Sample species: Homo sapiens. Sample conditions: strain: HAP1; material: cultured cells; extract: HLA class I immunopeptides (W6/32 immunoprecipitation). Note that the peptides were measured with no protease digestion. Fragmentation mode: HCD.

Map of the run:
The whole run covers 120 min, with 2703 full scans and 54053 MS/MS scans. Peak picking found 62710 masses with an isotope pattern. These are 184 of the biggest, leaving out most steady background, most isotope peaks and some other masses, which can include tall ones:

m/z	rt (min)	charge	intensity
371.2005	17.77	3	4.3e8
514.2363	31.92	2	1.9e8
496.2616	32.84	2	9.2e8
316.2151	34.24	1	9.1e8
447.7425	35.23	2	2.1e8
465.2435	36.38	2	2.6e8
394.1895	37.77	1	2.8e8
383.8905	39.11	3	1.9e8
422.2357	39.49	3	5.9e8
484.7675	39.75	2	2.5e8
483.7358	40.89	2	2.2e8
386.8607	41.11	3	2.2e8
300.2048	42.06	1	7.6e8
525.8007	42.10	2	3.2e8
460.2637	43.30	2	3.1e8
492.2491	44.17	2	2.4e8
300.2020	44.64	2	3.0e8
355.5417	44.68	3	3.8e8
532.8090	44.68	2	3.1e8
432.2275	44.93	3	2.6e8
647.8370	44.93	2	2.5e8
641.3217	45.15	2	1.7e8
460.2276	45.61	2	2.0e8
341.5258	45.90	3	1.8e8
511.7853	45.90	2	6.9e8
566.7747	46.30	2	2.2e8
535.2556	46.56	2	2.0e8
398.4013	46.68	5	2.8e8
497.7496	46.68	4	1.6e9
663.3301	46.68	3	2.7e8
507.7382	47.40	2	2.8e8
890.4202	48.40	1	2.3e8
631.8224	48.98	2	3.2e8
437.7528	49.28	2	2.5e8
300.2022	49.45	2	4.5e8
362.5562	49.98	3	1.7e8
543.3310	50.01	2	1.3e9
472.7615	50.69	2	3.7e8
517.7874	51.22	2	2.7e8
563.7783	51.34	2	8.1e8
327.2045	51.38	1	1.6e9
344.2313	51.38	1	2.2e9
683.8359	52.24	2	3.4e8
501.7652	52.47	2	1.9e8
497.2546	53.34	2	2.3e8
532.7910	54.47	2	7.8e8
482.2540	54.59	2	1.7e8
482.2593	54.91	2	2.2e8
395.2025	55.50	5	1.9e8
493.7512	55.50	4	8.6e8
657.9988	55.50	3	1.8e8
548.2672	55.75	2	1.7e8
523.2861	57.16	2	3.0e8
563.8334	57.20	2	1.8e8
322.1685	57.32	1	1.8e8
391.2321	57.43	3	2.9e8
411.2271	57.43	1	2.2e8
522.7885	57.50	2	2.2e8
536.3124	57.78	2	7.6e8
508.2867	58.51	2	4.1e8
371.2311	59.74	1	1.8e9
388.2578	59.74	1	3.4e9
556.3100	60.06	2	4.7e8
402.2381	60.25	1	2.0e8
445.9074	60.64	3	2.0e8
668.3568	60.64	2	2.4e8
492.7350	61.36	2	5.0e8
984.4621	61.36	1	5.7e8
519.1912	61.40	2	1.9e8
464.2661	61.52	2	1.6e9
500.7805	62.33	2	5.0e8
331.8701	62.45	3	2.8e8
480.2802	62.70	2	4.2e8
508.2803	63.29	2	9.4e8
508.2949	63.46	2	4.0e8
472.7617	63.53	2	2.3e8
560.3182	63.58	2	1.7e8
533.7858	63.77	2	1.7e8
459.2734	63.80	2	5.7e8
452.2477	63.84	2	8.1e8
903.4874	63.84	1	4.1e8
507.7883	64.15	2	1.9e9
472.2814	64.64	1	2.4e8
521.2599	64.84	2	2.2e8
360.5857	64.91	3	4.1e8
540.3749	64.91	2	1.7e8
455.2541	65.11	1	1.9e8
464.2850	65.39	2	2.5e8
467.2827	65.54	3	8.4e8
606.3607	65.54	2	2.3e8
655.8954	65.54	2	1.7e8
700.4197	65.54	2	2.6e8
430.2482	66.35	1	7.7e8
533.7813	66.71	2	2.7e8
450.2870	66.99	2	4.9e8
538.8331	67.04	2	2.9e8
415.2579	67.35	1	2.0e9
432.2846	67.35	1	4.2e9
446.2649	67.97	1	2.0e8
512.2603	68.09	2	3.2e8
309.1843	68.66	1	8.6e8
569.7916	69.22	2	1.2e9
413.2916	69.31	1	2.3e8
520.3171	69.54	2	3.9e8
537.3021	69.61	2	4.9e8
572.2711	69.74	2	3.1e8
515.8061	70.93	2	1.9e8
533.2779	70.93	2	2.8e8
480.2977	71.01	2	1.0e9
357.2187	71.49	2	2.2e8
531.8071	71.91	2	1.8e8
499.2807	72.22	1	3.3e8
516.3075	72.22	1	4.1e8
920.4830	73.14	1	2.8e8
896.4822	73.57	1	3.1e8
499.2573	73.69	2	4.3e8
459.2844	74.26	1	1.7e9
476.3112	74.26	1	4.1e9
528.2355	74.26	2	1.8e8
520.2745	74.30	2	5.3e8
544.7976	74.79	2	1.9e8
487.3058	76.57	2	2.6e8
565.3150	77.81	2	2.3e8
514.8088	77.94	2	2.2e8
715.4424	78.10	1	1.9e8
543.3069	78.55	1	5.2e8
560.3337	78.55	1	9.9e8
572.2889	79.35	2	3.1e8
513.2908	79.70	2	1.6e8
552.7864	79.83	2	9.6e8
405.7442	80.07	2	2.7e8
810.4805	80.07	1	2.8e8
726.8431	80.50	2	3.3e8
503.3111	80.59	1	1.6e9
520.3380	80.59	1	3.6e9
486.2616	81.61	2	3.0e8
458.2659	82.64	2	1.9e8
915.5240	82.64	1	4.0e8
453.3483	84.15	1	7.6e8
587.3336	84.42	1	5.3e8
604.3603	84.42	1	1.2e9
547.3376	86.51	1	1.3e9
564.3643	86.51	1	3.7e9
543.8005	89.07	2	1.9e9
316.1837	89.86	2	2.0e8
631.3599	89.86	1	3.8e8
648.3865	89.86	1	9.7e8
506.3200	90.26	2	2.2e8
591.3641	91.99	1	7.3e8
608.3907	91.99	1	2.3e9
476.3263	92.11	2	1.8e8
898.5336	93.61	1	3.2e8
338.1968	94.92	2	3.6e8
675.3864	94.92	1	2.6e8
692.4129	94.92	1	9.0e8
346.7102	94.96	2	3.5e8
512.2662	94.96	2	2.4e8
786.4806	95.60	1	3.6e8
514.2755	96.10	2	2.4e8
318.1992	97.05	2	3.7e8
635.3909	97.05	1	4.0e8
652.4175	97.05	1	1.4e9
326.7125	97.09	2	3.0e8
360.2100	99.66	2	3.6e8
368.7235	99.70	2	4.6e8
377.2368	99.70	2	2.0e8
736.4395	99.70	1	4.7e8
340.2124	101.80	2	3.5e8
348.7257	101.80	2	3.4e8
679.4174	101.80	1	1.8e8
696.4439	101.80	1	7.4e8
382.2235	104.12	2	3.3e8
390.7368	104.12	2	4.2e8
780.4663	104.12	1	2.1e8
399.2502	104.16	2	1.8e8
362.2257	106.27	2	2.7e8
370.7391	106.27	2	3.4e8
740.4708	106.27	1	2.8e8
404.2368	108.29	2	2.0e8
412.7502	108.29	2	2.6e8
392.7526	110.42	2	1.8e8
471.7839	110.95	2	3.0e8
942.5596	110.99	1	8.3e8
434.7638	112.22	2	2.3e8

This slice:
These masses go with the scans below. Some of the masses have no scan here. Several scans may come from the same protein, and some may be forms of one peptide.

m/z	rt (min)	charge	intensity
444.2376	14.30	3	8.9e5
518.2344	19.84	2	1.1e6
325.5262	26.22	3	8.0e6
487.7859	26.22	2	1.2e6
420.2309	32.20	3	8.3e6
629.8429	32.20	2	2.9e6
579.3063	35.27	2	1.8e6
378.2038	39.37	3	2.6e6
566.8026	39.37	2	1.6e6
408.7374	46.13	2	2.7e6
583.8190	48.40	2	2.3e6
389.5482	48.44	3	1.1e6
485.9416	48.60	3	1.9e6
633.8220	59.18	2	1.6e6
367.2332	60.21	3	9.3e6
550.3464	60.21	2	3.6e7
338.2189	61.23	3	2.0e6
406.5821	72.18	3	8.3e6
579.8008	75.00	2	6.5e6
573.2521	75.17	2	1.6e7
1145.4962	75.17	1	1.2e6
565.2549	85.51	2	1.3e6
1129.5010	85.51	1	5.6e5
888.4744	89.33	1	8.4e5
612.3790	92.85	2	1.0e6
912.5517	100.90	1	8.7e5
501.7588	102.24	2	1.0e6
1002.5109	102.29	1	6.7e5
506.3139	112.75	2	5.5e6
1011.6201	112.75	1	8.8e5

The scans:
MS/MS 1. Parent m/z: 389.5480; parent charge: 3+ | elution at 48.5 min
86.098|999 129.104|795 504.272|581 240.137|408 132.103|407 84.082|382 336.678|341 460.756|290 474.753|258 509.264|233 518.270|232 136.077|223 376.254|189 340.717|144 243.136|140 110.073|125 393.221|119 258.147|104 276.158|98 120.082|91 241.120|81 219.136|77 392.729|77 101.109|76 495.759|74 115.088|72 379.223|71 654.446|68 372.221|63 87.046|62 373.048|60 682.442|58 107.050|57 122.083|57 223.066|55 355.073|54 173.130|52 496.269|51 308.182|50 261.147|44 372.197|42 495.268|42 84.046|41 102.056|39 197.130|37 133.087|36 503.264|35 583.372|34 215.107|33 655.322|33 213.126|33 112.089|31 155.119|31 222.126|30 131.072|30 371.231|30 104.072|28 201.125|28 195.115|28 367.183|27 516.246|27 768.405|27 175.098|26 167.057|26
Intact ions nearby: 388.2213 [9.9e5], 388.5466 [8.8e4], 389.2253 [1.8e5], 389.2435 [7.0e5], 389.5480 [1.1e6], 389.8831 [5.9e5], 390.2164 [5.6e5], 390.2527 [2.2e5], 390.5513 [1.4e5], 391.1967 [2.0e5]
Possible identities:
1. RETERIYSL | confident, 99%
What each peak is: 84.05 imm E-18; 86.10 imm L/I; 102.06 imm E; 112.09 imm R-17; 132.10 y1; 136.08 imm Y; 201.13 y2-18; 219.14 y2; 336.68 b5^2; 393.22 b6^2; 474.75 b7^2; 509.26 b8-18^2; 516.25 b4; 518.27 b8^2; 655.32 b5-17; 768.41 b6-17

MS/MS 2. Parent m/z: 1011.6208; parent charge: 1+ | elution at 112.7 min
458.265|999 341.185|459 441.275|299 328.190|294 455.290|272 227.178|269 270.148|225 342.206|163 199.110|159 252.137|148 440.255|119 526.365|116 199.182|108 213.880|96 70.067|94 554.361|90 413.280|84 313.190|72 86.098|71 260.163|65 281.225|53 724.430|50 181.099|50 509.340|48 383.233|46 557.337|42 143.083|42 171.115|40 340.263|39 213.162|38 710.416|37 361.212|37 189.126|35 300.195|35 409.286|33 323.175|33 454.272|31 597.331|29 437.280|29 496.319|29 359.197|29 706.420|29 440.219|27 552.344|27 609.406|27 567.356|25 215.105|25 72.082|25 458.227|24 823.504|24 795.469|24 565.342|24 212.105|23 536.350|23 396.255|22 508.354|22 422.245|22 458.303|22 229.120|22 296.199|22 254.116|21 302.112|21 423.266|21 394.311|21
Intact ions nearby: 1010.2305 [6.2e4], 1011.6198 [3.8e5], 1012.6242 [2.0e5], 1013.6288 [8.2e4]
Possible identities:
1. LLLDVPTAAV | confident, 99%
What each peak is: 70.07 imm P; 72.08 imm V; 86.10 imm L/I; 143.08 int AA; 171.12 y2-18; 181.10 int PT-18; 189.13 y2; 199.11 int PT; 199.18 a2; 215.11 int DV; 227.18 b2; 229.12 int LD; 252.14 int PTA-18; 260.16 y3; 270.15 int PTA; 328.19 int LDV; 340.26 b3; 341.19 int PTAA; 342.21 int LLD; 361.21 y4; 440.26 y5-18; 441.28 int LLDV; 455.29 b4; 458.27 y5; 526.37 a5; 536.35 b5-18; 554.36 b5; 557.34 y6; 823.50 b8

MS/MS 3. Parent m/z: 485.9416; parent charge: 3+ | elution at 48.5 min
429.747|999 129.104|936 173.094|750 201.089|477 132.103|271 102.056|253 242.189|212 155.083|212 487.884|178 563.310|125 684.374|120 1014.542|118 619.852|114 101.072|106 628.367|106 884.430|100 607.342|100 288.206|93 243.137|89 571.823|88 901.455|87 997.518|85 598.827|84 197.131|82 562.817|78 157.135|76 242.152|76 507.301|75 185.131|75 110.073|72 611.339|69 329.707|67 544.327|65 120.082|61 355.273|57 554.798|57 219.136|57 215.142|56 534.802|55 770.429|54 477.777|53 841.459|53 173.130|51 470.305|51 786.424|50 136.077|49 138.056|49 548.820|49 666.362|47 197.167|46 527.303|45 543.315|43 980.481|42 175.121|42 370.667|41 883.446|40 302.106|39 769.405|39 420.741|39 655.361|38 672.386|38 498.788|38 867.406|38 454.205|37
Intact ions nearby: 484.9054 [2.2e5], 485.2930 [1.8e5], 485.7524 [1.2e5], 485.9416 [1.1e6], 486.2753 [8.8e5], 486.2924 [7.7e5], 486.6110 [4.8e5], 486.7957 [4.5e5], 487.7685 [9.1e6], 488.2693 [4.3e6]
Possible identities:
1. AELKIDNQRQQL | confident, 99%
What each peak is: 101.07 imm Q; 102.06 imm E; 132.10 y1; 173.09 a2; 201.09 b2; 242.15 y2-18; 243.14 y2-17; 355.27 int LKI; 470.31 int LKID; 527.30 y4-17; 534.80 b9^2; 544.33 y4; 562.82 y9-18^2; 563.31 y9-17^2; 571.82 y9^2; 598.83 b10^2; 619.85 y10-17^2; 628.37 y10^2; 655.36 y5-17; 672.39 y5; 684.37 y11-17^2; 769.41 y6-17; 786.42 y6; 883.45 y7-18; 884.43 y7-17; 901.46 y7; 997.52 y8-17; 1014.54 y8

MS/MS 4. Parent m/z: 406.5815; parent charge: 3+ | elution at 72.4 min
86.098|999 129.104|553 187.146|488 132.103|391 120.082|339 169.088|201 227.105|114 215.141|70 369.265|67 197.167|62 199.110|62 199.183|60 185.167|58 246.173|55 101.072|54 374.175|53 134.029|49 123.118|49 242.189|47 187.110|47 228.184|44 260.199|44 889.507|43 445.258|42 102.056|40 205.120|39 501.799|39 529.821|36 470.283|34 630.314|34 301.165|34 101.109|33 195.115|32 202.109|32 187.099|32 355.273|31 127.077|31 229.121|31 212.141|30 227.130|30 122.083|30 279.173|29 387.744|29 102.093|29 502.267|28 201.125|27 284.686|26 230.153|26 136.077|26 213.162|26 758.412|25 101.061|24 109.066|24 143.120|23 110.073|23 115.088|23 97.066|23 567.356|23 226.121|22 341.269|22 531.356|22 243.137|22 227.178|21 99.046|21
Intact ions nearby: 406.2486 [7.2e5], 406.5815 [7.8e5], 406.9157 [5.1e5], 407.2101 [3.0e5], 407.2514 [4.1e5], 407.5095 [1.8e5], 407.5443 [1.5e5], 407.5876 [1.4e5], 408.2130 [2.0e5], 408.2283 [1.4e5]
Possible identities:
1. KLLETKPEFL | fairly confident, 90%
What each peak is: 86.10 imm L/I; 101.11 a1; 102.06 imm E; 120.08 imm F; 132.10 y1; 242.19 b2; 279.17 y2; 355.27 b3; 374.18 int PEF; 470.28 b8^2; 502.27 int KPEF; 567.36 b5-18

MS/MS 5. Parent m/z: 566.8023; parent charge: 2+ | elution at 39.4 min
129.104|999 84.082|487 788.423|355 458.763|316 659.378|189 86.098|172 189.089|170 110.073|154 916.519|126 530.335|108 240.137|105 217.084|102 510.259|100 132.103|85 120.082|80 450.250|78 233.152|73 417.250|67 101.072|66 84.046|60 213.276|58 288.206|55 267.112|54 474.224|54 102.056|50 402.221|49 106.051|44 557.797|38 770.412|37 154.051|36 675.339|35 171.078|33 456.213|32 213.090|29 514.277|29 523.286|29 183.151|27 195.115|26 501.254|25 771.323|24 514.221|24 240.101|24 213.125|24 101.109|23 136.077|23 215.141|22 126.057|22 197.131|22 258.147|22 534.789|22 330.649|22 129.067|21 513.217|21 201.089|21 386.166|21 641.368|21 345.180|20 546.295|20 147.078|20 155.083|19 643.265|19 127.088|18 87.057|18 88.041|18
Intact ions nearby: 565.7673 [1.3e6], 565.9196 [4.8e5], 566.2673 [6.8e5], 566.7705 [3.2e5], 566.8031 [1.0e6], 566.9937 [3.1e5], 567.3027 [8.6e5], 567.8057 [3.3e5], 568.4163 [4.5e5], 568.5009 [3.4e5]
Possible identities:
1. SEKEEIERL | confident, 99%
What each peak is: 84.05 imm E-18; 84.08 imm K-17; 86.10 imm L/I; 101.11 imm K; 102.06 imm E; 132.10 y1; 189.09 a2; 217.08 b2; 240.14 int EK-18; 258.15 int EK; 288.21 y2; 345.18 b3; 417.25 y3; 450.25 y7-17^2; 456.21 b4-18; 458.76 y7^2; 474.22 b4; 501.25 b8^2; 514.28 y8-18^2; 523.29 y8^2; 530.34 y4; 557.80 prec-18^2; 641.37 y5-18; 659.38 y5; 770.41 y6-18; 788.42 y6; 916.52 y7

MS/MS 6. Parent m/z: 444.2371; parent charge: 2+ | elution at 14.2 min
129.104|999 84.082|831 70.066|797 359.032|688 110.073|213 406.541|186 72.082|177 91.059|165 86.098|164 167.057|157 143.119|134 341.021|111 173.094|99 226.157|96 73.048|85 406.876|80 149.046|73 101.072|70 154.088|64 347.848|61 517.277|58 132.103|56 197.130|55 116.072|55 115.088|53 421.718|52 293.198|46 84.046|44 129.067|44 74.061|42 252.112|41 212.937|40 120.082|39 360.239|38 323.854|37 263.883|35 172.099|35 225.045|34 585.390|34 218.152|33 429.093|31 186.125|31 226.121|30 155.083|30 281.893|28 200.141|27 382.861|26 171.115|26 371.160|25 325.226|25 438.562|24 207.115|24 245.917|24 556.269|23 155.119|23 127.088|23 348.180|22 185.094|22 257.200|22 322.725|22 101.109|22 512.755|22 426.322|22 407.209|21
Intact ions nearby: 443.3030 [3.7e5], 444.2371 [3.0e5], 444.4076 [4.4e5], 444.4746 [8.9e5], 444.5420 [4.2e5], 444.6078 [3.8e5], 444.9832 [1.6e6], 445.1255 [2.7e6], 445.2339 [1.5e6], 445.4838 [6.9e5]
Possible identities: unassigned

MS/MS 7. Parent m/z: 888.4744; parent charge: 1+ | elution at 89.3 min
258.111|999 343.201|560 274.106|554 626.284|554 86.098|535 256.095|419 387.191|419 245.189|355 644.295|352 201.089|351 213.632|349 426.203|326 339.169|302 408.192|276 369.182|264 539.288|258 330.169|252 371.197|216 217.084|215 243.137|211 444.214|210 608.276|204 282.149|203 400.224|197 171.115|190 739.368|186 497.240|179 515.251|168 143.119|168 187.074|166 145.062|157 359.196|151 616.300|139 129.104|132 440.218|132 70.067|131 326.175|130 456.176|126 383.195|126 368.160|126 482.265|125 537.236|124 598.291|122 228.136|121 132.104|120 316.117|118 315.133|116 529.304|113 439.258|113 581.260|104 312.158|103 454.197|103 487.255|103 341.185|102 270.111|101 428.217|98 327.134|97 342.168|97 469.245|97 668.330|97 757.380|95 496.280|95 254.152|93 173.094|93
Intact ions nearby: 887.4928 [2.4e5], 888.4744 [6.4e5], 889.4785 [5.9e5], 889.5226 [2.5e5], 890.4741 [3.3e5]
Possible identities:
1. AEGLGSELL | leaning, 80%
2. DAAVASELL | doubtful, 15%
What each peak is (best match): 86.10 imm L/I; 132.10 y1; 173.09 a2; 201.09 b2; 228.14 int GLG; 245.19 y2; 256.10 int GSE-18; 258.11 b3; 274.11 int GSE; 312.16 int SEL-18; 330.17 int SEL; 343.20 a4; 371.20 b4; 387.19 int LGSE; 400.22 a5; 428.22 b5; 487.26 a6; 497.24 b6-18; 515.25 b6; 616.30 a7; 626.28 b7-18; 644.30 b7; 739.37 b8-18; 757.38 b8

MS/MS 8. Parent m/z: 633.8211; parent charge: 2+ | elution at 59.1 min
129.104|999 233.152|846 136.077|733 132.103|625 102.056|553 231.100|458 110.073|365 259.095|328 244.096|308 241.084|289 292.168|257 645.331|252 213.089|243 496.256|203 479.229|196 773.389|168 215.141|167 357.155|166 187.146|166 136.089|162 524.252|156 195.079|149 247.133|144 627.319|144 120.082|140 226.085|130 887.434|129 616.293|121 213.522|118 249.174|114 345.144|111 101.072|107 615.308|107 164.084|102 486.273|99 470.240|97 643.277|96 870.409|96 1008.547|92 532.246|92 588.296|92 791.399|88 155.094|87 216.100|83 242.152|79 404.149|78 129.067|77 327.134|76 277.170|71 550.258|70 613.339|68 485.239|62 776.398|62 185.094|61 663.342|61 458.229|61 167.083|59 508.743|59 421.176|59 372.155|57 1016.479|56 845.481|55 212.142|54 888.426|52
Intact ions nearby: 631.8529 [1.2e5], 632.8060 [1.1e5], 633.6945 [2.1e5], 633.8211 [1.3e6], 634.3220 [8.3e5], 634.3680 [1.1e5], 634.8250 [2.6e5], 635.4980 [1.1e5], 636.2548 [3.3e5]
Possible identities:
1. EEYKLQNETL | confident, 99%
What each peak is: 101.07 imm Q; 102.06 a1; 132.10 y1; 136.08 imm Y; 215.14 y2-18; 216.10 int NE-28; 226.09 int NE-18; 231.10 a2; 233.15 y2; 241.08 b2-18; 242.15 int LQ; 244.10 int NE; 259.10 b2; 292.17 int YK; 327.13 int NET-18; 345.14 int NET; 372.16 int QNE; 404.15 b3-18; 458.23 y4-18; 485.24 int LQNE; 508.74 b8-18^2; 532.25 b4-18; 550.26 b4; 645.33 b5-18; 663.34 b5; 773.39 b6-18; 791.40 b6; 845.48 y7; 887.43 b7-18; 888.43 b7-17; 1008.55 y8; 1016.48 b8-18

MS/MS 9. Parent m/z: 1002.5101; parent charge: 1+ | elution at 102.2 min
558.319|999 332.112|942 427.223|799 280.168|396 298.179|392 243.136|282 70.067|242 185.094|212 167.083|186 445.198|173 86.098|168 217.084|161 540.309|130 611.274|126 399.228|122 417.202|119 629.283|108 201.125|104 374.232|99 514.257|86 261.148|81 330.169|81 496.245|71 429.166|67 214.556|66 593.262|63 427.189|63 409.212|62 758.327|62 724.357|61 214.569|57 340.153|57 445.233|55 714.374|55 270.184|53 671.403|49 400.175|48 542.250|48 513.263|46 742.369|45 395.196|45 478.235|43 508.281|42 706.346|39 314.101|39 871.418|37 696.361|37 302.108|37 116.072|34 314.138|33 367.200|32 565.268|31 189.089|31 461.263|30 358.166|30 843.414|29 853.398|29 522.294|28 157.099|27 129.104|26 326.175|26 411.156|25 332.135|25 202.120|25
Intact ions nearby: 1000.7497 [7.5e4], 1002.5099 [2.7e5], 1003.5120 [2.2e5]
Possible identities:
1. SEDLPSLEL | confident, 99%
What each peak is: 70.07 imm P; 86.10 imm L/I; 157.10 int PS-28; 167.08 int PS-18; 185.09 int PS; 189.09 a2; 201.13 int SL; 217.08 b2; 243.14 y2-18; 261.15 y2; 280.17 int LPS-18; 298.18 int LPS; 326.18 int DLP; 330.17 int SLE; 332.11 b3; 340.15 int EDL-18; 358.17 int EDL; 374.23 y3; 417.20 a4; 427.19 b4-18; 427.22 int PSLE; 445.20 b4; 461.26 y4; 514.26 a5; 540.31 y5-18; 542.25 b5; 558.32 y5; 611.27 b6-18; 629.28 b6; 671.40 y6; 714.37 a7; 724.36 b7-18; 742.37 b7; 843.41 a8; 853.40 b8-18; 871.42 b8

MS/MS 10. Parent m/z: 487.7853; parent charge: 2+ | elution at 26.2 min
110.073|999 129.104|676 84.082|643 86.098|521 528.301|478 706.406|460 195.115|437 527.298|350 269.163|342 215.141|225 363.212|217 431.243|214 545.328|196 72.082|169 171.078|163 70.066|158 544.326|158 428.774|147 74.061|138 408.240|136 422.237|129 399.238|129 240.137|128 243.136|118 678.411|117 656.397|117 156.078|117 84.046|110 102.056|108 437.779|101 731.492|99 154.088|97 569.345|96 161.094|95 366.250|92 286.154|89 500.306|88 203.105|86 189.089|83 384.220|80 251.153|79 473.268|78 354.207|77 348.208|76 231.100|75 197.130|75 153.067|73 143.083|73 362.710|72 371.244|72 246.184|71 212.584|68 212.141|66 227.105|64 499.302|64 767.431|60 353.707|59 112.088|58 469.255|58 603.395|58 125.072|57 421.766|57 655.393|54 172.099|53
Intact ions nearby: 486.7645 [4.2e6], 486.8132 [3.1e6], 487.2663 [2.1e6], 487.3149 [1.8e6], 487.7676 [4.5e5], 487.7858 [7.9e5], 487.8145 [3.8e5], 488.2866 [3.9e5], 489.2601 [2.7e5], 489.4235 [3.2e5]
Possible identities:
1. RELVAHHL | confident, 98%
What each peak is: 72.08 imm V; 84.05 imm E-18; 86.10 imm L/I; 102.06 imm E; 110.07 imm H; 112.09 imm R-17; 251.15 y2-18; 269.16 y2; 286.15 b2; 353.71 b6^2; 371.24 a3; 399.24 b3; 422.24 b7^2; 569.35 b5; 678.41 a6; 706.41 b6

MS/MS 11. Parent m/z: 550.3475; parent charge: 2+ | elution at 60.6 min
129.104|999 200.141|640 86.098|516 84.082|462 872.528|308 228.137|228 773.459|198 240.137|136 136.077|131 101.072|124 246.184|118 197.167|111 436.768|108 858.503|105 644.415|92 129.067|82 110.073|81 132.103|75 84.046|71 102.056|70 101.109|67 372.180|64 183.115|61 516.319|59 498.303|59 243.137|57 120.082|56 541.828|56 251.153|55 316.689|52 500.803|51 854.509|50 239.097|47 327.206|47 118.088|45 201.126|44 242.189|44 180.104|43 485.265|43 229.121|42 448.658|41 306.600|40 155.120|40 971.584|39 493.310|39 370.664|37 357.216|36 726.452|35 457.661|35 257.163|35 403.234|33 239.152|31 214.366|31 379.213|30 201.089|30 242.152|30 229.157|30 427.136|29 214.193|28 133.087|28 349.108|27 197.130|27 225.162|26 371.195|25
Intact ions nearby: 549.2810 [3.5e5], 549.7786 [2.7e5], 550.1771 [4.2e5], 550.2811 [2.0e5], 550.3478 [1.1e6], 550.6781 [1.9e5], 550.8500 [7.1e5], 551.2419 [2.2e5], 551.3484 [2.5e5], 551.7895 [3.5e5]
Possible identities:
1. KILEELQKV | confident, 99%
What each peak is: 84.05 imm E-18; 84.08 imm K-17; 86.10 imm L/I; 101.07 imm Q; 101.11 a1; 102.06 imm E; 118.09 y1; 214.19 a2; 225.16 b2-17; 229.16 y2-17; 242.19 b2; 246.18 y2; 357.22 y3-17; 541.83 prec-17^2; 726.45 b6; 854.51 b7; 858.50 y7; 971.58 y8

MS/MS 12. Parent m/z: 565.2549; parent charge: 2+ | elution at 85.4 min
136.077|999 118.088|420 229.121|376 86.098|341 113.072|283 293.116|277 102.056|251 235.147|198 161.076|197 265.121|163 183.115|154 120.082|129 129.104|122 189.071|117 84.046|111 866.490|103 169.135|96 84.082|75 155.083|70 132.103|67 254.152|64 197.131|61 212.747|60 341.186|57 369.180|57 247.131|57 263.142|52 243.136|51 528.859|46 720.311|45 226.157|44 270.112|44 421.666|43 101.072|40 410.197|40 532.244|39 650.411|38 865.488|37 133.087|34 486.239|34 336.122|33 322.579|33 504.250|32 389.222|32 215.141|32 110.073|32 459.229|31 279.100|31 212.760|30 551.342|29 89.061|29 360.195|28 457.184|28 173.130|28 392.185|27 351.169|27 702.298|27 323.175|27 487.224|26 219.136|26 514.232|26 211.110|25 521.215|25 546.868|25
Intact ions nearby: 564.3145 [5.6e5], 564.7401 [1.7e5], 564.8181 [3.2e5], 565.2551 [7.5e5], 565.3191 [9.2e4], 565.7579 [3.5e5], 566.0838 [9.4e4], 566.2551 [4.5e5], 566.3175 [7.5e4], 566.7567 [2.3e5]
Possible identities:
1. GMYDGPVYEV | fairly confident, 90%
What each peak is: 84.05 imm E-18; 102.06 imm E; 118.09 y1; 136.08 imm Y; 161.08 a2; 189.07 b2; 229.12 y2-18; 247.13 y2; 254.15 int GPV; 270.11 int DGP; 336.12 int YDG; 360.20 int PVY; 369.18 int DGPV; 392.19 y3-18; 410.20 y3; 702.30 b7-18; 720.31 b7

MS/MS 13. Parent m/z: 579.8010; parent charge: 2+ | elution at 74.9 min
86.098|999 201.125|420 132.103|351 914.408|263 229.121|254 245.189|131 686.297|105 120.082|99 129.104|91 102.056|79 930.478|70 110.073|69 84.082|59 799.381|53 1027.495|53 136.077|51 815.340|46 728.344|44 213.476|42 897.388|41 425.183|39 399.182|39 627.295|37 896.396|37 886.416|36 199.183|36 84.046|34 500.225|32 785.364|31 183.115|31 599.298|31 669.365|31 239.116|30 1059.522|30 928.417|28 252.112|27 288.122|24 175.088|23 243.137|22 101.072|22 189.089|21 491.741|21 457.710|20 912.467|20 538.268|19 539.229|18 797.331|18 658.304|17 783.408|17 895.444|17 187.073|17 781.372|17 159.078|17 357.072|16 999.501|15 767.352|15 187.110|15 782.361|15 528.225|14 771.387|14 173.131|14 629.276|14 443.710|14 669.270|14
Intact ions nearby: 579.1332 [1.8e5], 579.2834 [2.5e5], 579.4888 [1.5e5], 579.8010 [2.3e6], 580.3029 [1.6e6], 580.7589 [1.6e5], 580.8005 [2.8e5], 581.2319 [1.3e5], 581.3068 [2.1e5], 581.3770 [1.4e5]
Possible identities:
1. VEFNHTGELL | confident, 99%
What each peak is: 84.05 imm E-18; 86.10 imm L/I; 102.06 imm E; 110.07 imm H; 120.08 imm F; 132.10 y1; 159.08 int TG; 187.07 int GE; 201.13 a2; 229.12 b2; 239.12 int HT; 243.14 int EL; 245.19 y2; 252.11 int NH; 288.12 int TGE; 399.18 int FNH; 425.18 int HTGE; 457.71 b8^2; 500.23 int FNHT; 528.23 int EFNH; 599.30 a5; 627.30 b5; 669.37 y6; 728.34 b6; 767.35 b7-18; 783.41 y7; 785.36 b7; 886.42 a8; 896.40 b8-18; 897.39 b8-17; 912.47 y8-18; 914.41 b8; 930.48 y8; 999.50 a9; 1027.50 b9; 1059.52 y9

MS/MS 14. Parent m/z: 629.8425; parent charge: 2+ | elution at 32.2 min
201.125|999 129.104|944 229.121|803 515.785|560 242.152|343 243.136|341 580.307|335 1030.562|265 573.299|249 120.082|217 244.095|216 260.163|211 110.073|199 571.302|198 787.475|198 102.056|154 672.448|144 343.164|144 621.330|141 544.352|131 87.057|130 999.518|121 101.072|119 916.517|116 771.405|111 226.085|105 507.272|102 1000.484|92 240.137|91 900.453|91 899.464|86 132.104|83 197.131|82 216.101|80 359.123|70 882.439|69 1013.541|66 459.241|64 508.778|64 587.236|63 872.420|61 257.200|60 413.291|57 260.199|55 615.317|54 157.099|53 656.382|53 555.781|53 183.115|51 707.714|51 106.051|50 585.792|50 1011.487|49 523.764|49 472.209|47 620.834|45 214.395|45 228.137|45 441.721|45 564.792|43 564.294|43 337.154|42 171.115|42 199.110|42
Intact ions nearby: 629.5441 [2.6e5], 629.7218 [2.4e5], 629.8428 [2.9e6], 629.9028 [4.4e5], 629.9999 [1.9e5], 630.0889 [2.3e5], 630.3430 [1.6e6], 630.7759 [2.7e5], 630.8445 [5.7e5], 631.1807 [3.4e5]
Possible identities:
1. VENEDKKGVQL | confident, 99%
What each peak is: 87.06 imm N; 101.07 imm Q; 102.06 imm E; 129.10 int GV-28; 132.10 y1; 157.10 int GV; 201.13 a2; 216.10 int EN-28; 226.09 int EN-18; 228.14 int VQ; 229.12 b2; 242.15 y2-18; 243.14 y2-17; 244.10 int EN; 257.20 int KK; 260.16 y2; 343.16 b3; 359.12 int NED; 413.29 int KKGV; 441.72 b8-18^2; 472.21 b4; 507.27 y9-17^2; 515.79 y9^2; 544.35 y5; 555.78 b10-17^2; 564.29 b10^2; 564.79 b10^2 iso1; 571.30 y10-18^2; 580.31 y10^2; 587.24 b5; 620.83 prec-18^2; 621.33 prec-17^2; 672.45 y6; 787.48 y7; 882.44 b8-18; 900.45 b8; 916.52 y8; 999.52 b9; 1013.54 y9-17; 1030.56 y9

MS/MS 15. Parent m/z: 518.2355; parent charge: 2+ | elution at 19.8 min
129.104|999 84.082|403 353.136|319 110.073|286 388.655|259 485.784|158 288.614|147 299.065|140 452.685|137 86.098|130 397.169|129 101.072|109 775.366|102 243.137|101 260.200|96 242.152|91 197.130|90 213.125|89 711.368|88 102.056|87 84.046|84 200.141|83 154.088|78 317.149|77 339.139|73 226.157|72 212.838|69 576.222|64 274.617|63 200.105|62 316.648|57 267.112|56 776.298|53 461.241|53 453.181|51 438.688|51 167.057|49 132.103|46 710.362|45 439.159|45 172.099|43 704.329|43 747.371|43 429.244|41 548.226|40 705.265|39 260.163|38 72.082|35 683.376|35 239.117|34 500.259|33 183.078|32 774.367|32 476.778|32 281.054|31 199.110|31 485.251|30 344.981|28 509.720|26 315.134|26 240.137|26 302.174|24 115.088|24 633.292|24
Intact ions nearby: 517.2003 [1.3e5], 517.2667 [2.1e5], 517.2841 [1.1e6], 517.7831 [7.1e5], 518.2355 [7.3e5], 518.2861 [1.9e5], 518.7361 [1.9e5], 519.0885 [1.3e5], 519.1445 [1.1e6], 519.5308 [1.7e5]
Possible identities:
1. HEDGHEAQL | confident, 99%
What each peak is: 84.05 imm E-18; 86.10 imm L/I; 101.07 imm Q; 102.06 imm E; 110.07 imm H; 132.10 y1; 239.12 a2; 242.15 y2-18; 243.14 y2-17; 260.16 y2; 267.11 b2; 288.61 b5^2; 353.14 b6^2; 388.66 b7^2; 439.16 b4; 452.69 b8^2; 453.18 b8^2 iso1; 509.72 prec-17^2; 548.23 a5; 576.22 b5; 705.27 b6; 776.30 b7

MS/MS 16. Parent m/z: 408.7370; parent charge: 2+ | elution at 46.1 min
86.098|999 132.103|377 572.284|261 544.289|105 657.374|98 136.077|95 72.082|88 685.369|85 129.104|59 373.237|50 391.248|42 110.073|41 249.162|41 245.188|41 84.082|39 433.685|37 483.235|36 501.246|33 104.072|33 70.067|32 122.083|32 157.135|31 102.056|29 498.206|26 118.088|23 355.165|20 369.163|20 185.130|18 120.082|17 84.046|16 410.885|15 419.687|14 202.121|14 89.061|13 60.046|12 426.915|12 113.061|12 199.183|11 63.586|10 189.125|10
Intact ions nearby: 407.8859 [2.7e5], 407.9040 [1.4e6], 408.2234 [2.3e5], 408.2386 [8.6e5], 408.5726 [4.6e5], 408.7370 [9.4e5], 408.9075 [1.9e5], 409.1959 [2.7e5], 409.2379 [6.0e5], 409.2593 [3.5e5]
Possible identities:
1. REAGSALL | tentative, 55%
2. TRENALL | doubtful, 35%
What each peak is (best match): 60.05 imm S; 84.05 imm E-18; 86.10 imm L/I; 102.06 imm E; 132.10 y1; 157.14 int AL-28; 185.13 int AL; 245.19 y2; 483.24 b5-18; 501.25 b5; 544.29 a6; 572.28 b6; 657.37 a7; 685.37 b7

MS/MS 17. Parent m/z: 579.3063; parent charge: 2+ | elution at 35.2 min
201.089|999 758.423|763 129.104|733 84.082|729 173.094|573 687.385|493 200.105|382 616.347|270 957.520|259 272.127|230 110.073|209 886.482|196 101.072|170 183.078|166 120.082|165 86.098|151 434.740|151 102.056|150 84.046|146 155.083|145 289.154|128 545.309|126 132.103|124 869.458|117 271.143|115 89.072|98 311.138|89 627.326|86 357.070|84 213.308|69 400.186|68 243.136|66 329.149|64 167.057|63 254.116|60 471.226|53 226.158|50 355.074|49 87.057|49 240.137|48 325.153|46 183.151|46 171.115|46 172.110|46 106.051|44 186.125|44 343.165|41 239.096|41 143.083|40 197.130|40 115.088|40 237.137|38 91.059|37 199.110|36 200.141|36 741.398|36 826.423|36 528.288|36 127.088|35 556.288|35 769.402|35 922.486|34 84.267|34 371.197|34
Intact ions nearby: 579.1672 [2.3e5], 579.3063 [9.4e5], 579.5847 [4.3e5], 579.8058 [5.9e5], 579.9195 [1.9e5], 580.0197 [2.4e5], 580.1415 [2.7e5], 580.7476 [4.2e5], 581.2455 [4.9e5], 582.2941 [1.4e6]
Possible identities:
1. AEAQAAARQEL | confident, 99%
What each peak is: 84.05 imm E-18; 86.10 imm L/I; 101.07 imm Q; 102.06 imm E; 115.09 int AA-28; 132.10 y1; 143.08 int AA; 172.11 int AQ-28; 173.09 a2; 183.08 b2-18; 200.11 int AQ; 201.09 b2; 243.14 y2-18; 254.12 b3-18; 271.14 int AQA; 272.13 b3; 311.14 int EAQ-18; 329.15 int EAQ; 371.20 y3-18; 400.19 b4; 434.74 y8-18^2; 471.23 b5; 528.29 y4-17; 545.31 y4; 616.35 y5; 687.39 y6; 741.40 y7-17; 758.42 y7; 769.40 b8; 869.46 y8-17; 886.48 y8; 957.52 y9

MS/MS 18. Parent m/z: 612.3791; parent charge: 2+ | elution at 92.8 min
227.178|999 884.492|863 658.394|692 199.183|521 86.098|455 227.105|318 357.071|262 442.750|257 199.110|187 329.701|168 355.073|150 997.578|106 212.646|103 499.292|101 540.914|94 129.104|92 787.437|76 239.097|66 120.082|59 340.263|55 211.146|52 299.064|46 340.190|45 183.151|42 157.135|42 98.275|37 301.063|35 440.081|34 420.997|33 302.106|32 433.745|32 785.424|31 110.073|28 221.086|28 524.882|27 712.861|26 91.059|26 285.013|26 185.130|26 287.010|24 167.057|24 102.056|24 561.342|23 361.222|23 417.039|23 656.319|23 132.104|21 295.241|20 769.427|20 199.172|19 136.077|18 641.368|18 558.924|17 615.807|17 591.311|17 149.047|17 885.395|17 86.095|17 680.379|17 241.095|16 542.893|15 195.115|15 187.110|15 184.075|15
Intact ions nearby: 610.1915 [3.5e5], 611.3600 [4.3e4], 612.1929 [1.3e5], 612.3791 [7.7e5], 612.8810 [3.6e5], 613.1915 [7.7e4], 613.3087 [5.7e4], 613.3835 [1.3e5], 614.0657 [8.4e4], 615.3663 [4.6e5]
Possible identities:
1. ILLPEPSIRSV | confident, 99%
What each peak is: 86.10 imm L/I; 102.06 imm E; 183.15 int LP-28; 187.11 y2-18; 199.11 int PE-28; 199.18 a2; 211.15 int LP; 227.11 int PE; 227.18 b2; 329.70 y6^2; 340.19 int LPE; 340.26 b3; 361.22 y3; 433.75 y8-18^2; 442.75 y8^2; 499.29 y9^2; 561.34 y5; 641.37 y6-17; 658.39 y6; 680.38 int PEPSIR; 769.43 y7-18; 787.44 y7; 884.49 y8; 997.58 y9

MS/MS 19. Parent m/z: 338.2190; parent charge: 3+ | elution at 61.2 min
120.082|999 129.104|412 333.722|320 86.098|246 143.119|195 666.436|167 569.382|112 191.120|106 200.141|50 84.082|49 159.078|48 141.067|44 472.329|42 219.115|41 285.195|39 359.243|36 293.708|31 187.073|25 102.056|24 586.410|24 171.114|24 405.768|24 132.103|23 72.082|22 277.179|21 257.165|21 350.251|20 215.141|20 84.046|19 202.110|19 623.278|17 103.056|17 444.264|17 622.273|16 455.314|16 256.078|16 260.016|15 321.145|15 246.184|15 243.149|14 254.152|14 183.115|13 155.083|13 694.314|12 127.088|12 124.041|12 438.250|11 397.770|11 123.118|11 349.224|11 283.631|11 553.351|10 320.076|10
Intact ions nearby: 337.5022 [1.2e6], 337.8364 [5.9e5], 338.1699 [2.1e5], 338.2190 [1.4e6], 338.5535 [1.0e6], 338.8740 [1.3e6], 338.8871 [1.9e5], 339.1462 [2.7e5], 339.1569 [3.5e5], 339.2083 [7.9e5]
Possible identities:
1. FAKPPLRAL | confident, 99%
What each peak is: 84.08 imm K-17; 86.10 imm L/I; 120.08 imm F; 132.10 y1; 191.12 a2; 200.14 int AK; 219.12 b2; 285.20 y5^2; 333.72 y6^2; 359.24 y3; 397.77 y7^2; 444.26 b4; 472.33 y4; 569.38 y5; 666.44 y6

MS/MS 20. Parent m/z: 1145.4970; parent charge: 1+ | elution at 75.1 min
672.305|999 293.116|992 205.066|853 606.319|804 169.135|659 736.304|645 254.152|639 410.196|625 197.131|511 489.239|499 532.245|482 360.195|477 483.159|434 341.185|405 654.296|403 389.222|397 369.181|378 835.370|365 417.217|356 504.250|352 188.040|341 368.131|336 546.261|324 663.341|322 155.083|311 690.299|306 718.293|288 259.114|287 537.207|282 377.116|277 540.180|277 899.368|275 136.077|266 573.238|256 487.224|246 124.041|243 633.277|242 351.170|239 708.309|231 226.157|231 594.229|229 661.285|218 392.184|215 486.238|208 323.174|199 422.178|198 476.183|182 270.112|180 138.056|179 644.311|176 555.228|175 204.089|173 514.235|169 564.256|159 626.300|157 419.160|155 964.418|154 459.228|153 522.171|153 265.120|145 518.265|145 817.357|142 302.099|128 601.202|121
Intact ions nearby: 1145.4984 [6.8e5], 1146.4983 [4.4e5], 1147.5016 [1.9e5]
Relative to scan 12, the neutral mass is about 15.99 Da heavier. Recurring here: that scan's y3. Shifted by that mass: that scan's b2 to 205.07, b7 to 736.30.
Possible identities:
1. GM[Oxidation]YDGPVYEV | confident, 99%
What each peak is: 136.08 imm Y; 205.07 b2; 254.15 int GPV; 270.11 int DGP; 360.20 int PVY; 368.13 b3; 369.18 int DGPV; 392.18 y3-18; 410.20 y3; 417.22 int GPVY; 419.16 b4-64; 476.18 b5-64; 483.16 b4; 489.24 int PVYE; 522.17 b5-18; 540.18 b5; 573.24 b6-64; 606.32 y5; 663.34 y6; 672.31 b7-64; 708.31 a7; 718.29 b7-18; 736.30 b7; 835.37 b8-64; 899.37 b8; 964.42 b9-64

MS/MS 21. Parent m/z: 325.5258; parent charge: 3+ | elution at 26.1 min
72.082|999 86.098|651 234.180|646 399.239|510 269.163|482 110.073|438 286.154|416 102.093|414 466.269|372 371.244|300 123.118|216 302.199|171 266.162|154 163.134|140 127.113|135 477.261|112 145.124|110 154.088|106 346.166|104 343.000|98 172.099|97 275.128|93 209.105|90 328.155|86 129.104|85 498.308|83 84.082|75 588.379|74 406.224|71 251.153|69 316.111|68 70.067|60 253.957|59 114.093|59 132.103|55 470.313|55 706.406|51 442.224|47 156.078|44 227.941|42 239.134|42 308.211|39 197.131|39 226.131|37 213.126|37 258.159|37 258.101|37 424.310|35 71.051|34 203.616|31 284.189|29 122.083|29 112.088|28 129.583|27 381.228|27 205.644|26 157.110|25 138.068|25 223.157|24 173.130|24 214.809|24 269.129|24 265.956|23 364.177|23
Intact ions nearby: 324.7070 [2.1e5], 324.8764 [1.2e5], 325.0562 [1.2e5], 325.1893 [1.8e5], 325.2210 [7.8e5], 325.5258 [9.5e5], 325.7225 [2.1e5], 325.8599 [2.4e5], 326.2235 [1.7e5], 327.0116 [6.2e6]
The same neutral mass as scan 10, at another charge and at about the same time. Shared peaks include scan 10's b2, b3, b6 and y2.
Possible identities:
1. RELVAHHL | confident, 99%
What each peak is: 72.08 imm V; 86.10 imm L/I; 110.07 imm H; 112.09 imm R-17; 114.09 y1-18; 132.10 y1; 203.62 y3^2; 209.11 int AH; 239.13 y4^2; 251.15 y2-18; 258.16 a2; 269.13 b2-17; 269.16 y2; 275.13 int HH; 286.15 b2; 346.17 int AHH; 371.24 a3; 381.23 b3-18; 399.24 b3; 406.22 y3; 470.31 a4; 477.26 y4; 498.31 b4; 706.41 b6

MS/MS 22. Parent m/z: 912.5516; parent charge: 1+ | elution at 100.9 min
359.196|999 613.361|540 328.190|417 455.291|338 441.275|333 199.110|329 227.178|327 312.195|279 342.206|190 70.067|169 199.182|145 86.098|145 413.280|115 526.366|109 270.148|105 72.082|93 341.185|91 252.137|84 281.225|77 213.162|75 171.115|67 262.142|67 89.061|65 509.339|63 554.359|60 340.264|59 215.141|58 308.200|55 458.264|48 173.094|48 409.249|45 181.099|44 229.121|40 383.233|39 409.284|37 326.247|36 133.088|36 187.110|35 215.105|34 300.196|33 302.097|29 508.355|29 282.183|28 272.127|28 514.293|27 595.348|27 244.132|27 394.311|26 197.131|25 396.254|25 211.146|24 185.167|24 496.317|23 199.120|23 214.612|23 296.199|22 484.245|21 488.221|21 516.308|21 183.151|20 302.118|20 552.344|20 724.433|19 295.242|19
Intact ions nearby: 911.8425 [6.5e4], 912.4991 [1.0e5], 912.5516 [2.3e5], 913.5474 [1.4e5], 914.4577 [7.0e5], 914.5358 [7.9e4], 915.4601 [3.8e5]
Compared with scan 2, this peptide measures about 99.07 Da lighter. Shared peaks include that scan's b2, b3, b4 and b5. Moved by the same mass: scan 2's y4 to 262.14 (y3 here), y5 to 359.20 (y4 here), y6 to 458.26 (y5 here).
Possible identities:
1. LLLDVPTAA | fairly confident, 95%
What each peak is: 70.07 imm P; 72.08 imm V; 86.10 imm L/I; 199.18 a2; 227.18 b2; 244.13 y3-18; 252.14 int PTA-18; 262.14 y3; 270.15 int PTA; 328.19 int LDV; 340.26 b3; 341.19 y4-18; 342.21 int LLD; 359.20 y4; 441.28 int LLDV; 455.29 b4; 458.26 y5; 526.37 a5; 554.36 b5

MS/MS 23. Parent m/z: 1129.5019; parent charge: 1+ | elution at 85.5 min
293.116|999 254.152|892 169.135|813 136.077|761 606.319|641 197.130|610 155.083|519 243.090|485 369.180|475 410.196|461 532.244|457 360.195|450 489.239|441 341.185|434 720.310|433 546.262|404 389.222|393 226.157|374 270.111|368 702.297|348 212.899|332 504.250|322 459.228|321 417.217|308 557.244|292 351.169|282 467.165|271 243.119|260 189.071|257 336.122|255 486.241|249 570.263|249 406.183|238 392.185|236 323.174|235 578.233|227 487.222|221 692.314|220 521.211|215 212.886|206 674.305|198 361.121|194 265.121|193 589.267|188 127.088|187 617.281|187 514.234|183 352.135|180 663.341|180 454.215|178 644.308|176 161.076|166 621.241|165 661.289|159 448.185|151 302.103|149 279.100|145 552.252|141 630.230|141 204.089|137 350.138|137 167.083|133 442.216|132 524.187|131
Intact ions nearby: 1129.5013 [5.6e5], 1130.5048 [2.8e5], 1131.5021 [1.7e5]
Same neutral mass as scan 12, at another charge and at about the same time. Recurring here: scan 12's b2, b7 and y3.
Possible identities:
1. GMYDGPVYEV | confident, 99%
What each peak is: 136.08 imm Y; 161.08 a2; 189.07 b2; 254.15 int GPV; 270.11 int DGP; 336.12 int YDG; 352.14 b3; 360.20 int PVY; 369.18 int DGPV; 392.19 y3-18; 410.20 y3; 417.22 int GPVY; 467.17 b4; 489.24 int PVYE; 524.19 b5; 606.32 y5; 621.24 b6; 663.34 y6; 692.31 a7; 702.30 b7-18; 720.31 b7

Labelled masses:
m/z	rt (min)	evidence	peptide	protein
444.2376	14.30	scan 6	unknown	-
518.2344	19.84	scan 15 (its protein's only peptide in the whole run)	HEDGHEAQL	POU3F1 (rests on one peptide)
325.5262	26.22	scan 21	RELVAHHL	CCNI
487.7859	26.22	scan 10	RELVAHHL	CCNI
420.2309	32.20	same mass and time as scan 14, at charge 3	VENEDKKGVQL	ARCN1
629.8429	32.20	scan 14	VENEDKKGVQL	ARCN1
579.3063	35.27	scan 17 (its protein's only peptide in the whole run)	AEAQAAARQEL	SELENON (rests on one peptide)
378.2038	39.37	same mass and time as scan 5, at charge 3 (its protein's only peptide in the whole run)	SEKEEIERL	RALBP1 (rests on one peptide)
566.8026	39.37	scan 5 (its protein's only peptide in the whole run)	SEKEEIERL	RALBP1 (rests on one peptide)
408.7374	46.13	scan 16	REAGSALL (uncertain)	CCNA2, if the peptide is right
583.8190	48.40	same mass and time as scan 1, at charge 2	RETERIYSL	RASA2 (or a close relative)
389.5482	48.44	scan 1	RETERIYSL	RASA2 (or a close relative)
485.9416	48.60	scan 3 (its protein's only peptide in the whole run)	AELKIDNQRQQL	TMOD3 (rests on one peptide)
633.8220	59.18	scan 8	EEYKLQNETL	CCNA2
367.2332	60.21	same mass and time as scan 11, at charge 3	KILEELQKV	ANKRD17
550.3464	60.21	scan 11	KILEELQKV	ANKRD17
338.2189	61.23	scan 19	FAKPPLRAL	TTC28
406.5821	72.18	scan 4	KLLETKPEFL	ARHGAP35
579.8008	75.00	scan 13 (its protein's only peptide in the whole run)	VEFNHTGELL	PPP2R2C (or a close relative) (rests on one peptide)
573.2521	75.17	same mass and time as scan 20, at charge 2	GM[Oxidation]YDGPVYEV	CRMP1
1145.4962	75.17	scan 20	GM[Oxidation]YDGPVYEV	CRMP1
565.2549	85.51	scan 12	GMYDGPVYEV	CRMP1
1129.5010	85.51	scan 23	GMYDGPVYEV	CRMP1
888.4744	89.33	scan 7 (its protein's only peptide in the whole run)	AEGLGSELL (uncertain)	EML3, if the peptide is right (rests on one peptide)
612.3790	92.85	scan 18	ILLPEPSIRSV	GRK2
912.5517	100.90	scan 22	LLLDVPTAA	IFI30
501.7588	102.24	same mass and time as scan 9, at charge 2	SEDLPSLEL	IFT140
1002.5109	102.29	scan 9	SEDLPSLEL	IFT140
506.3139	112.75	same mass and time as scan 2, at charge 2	LLLDVPTAAV	IFI30
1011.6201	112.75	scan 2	LLLDVPTAAV	IFI30

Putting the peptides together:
- Scans 2 and 22: 2 peptides of Gamma-interferon-inducible lysosomal thiol reductase (IFI30, P13284). These scans cover residues 15-24 of its 250 residues.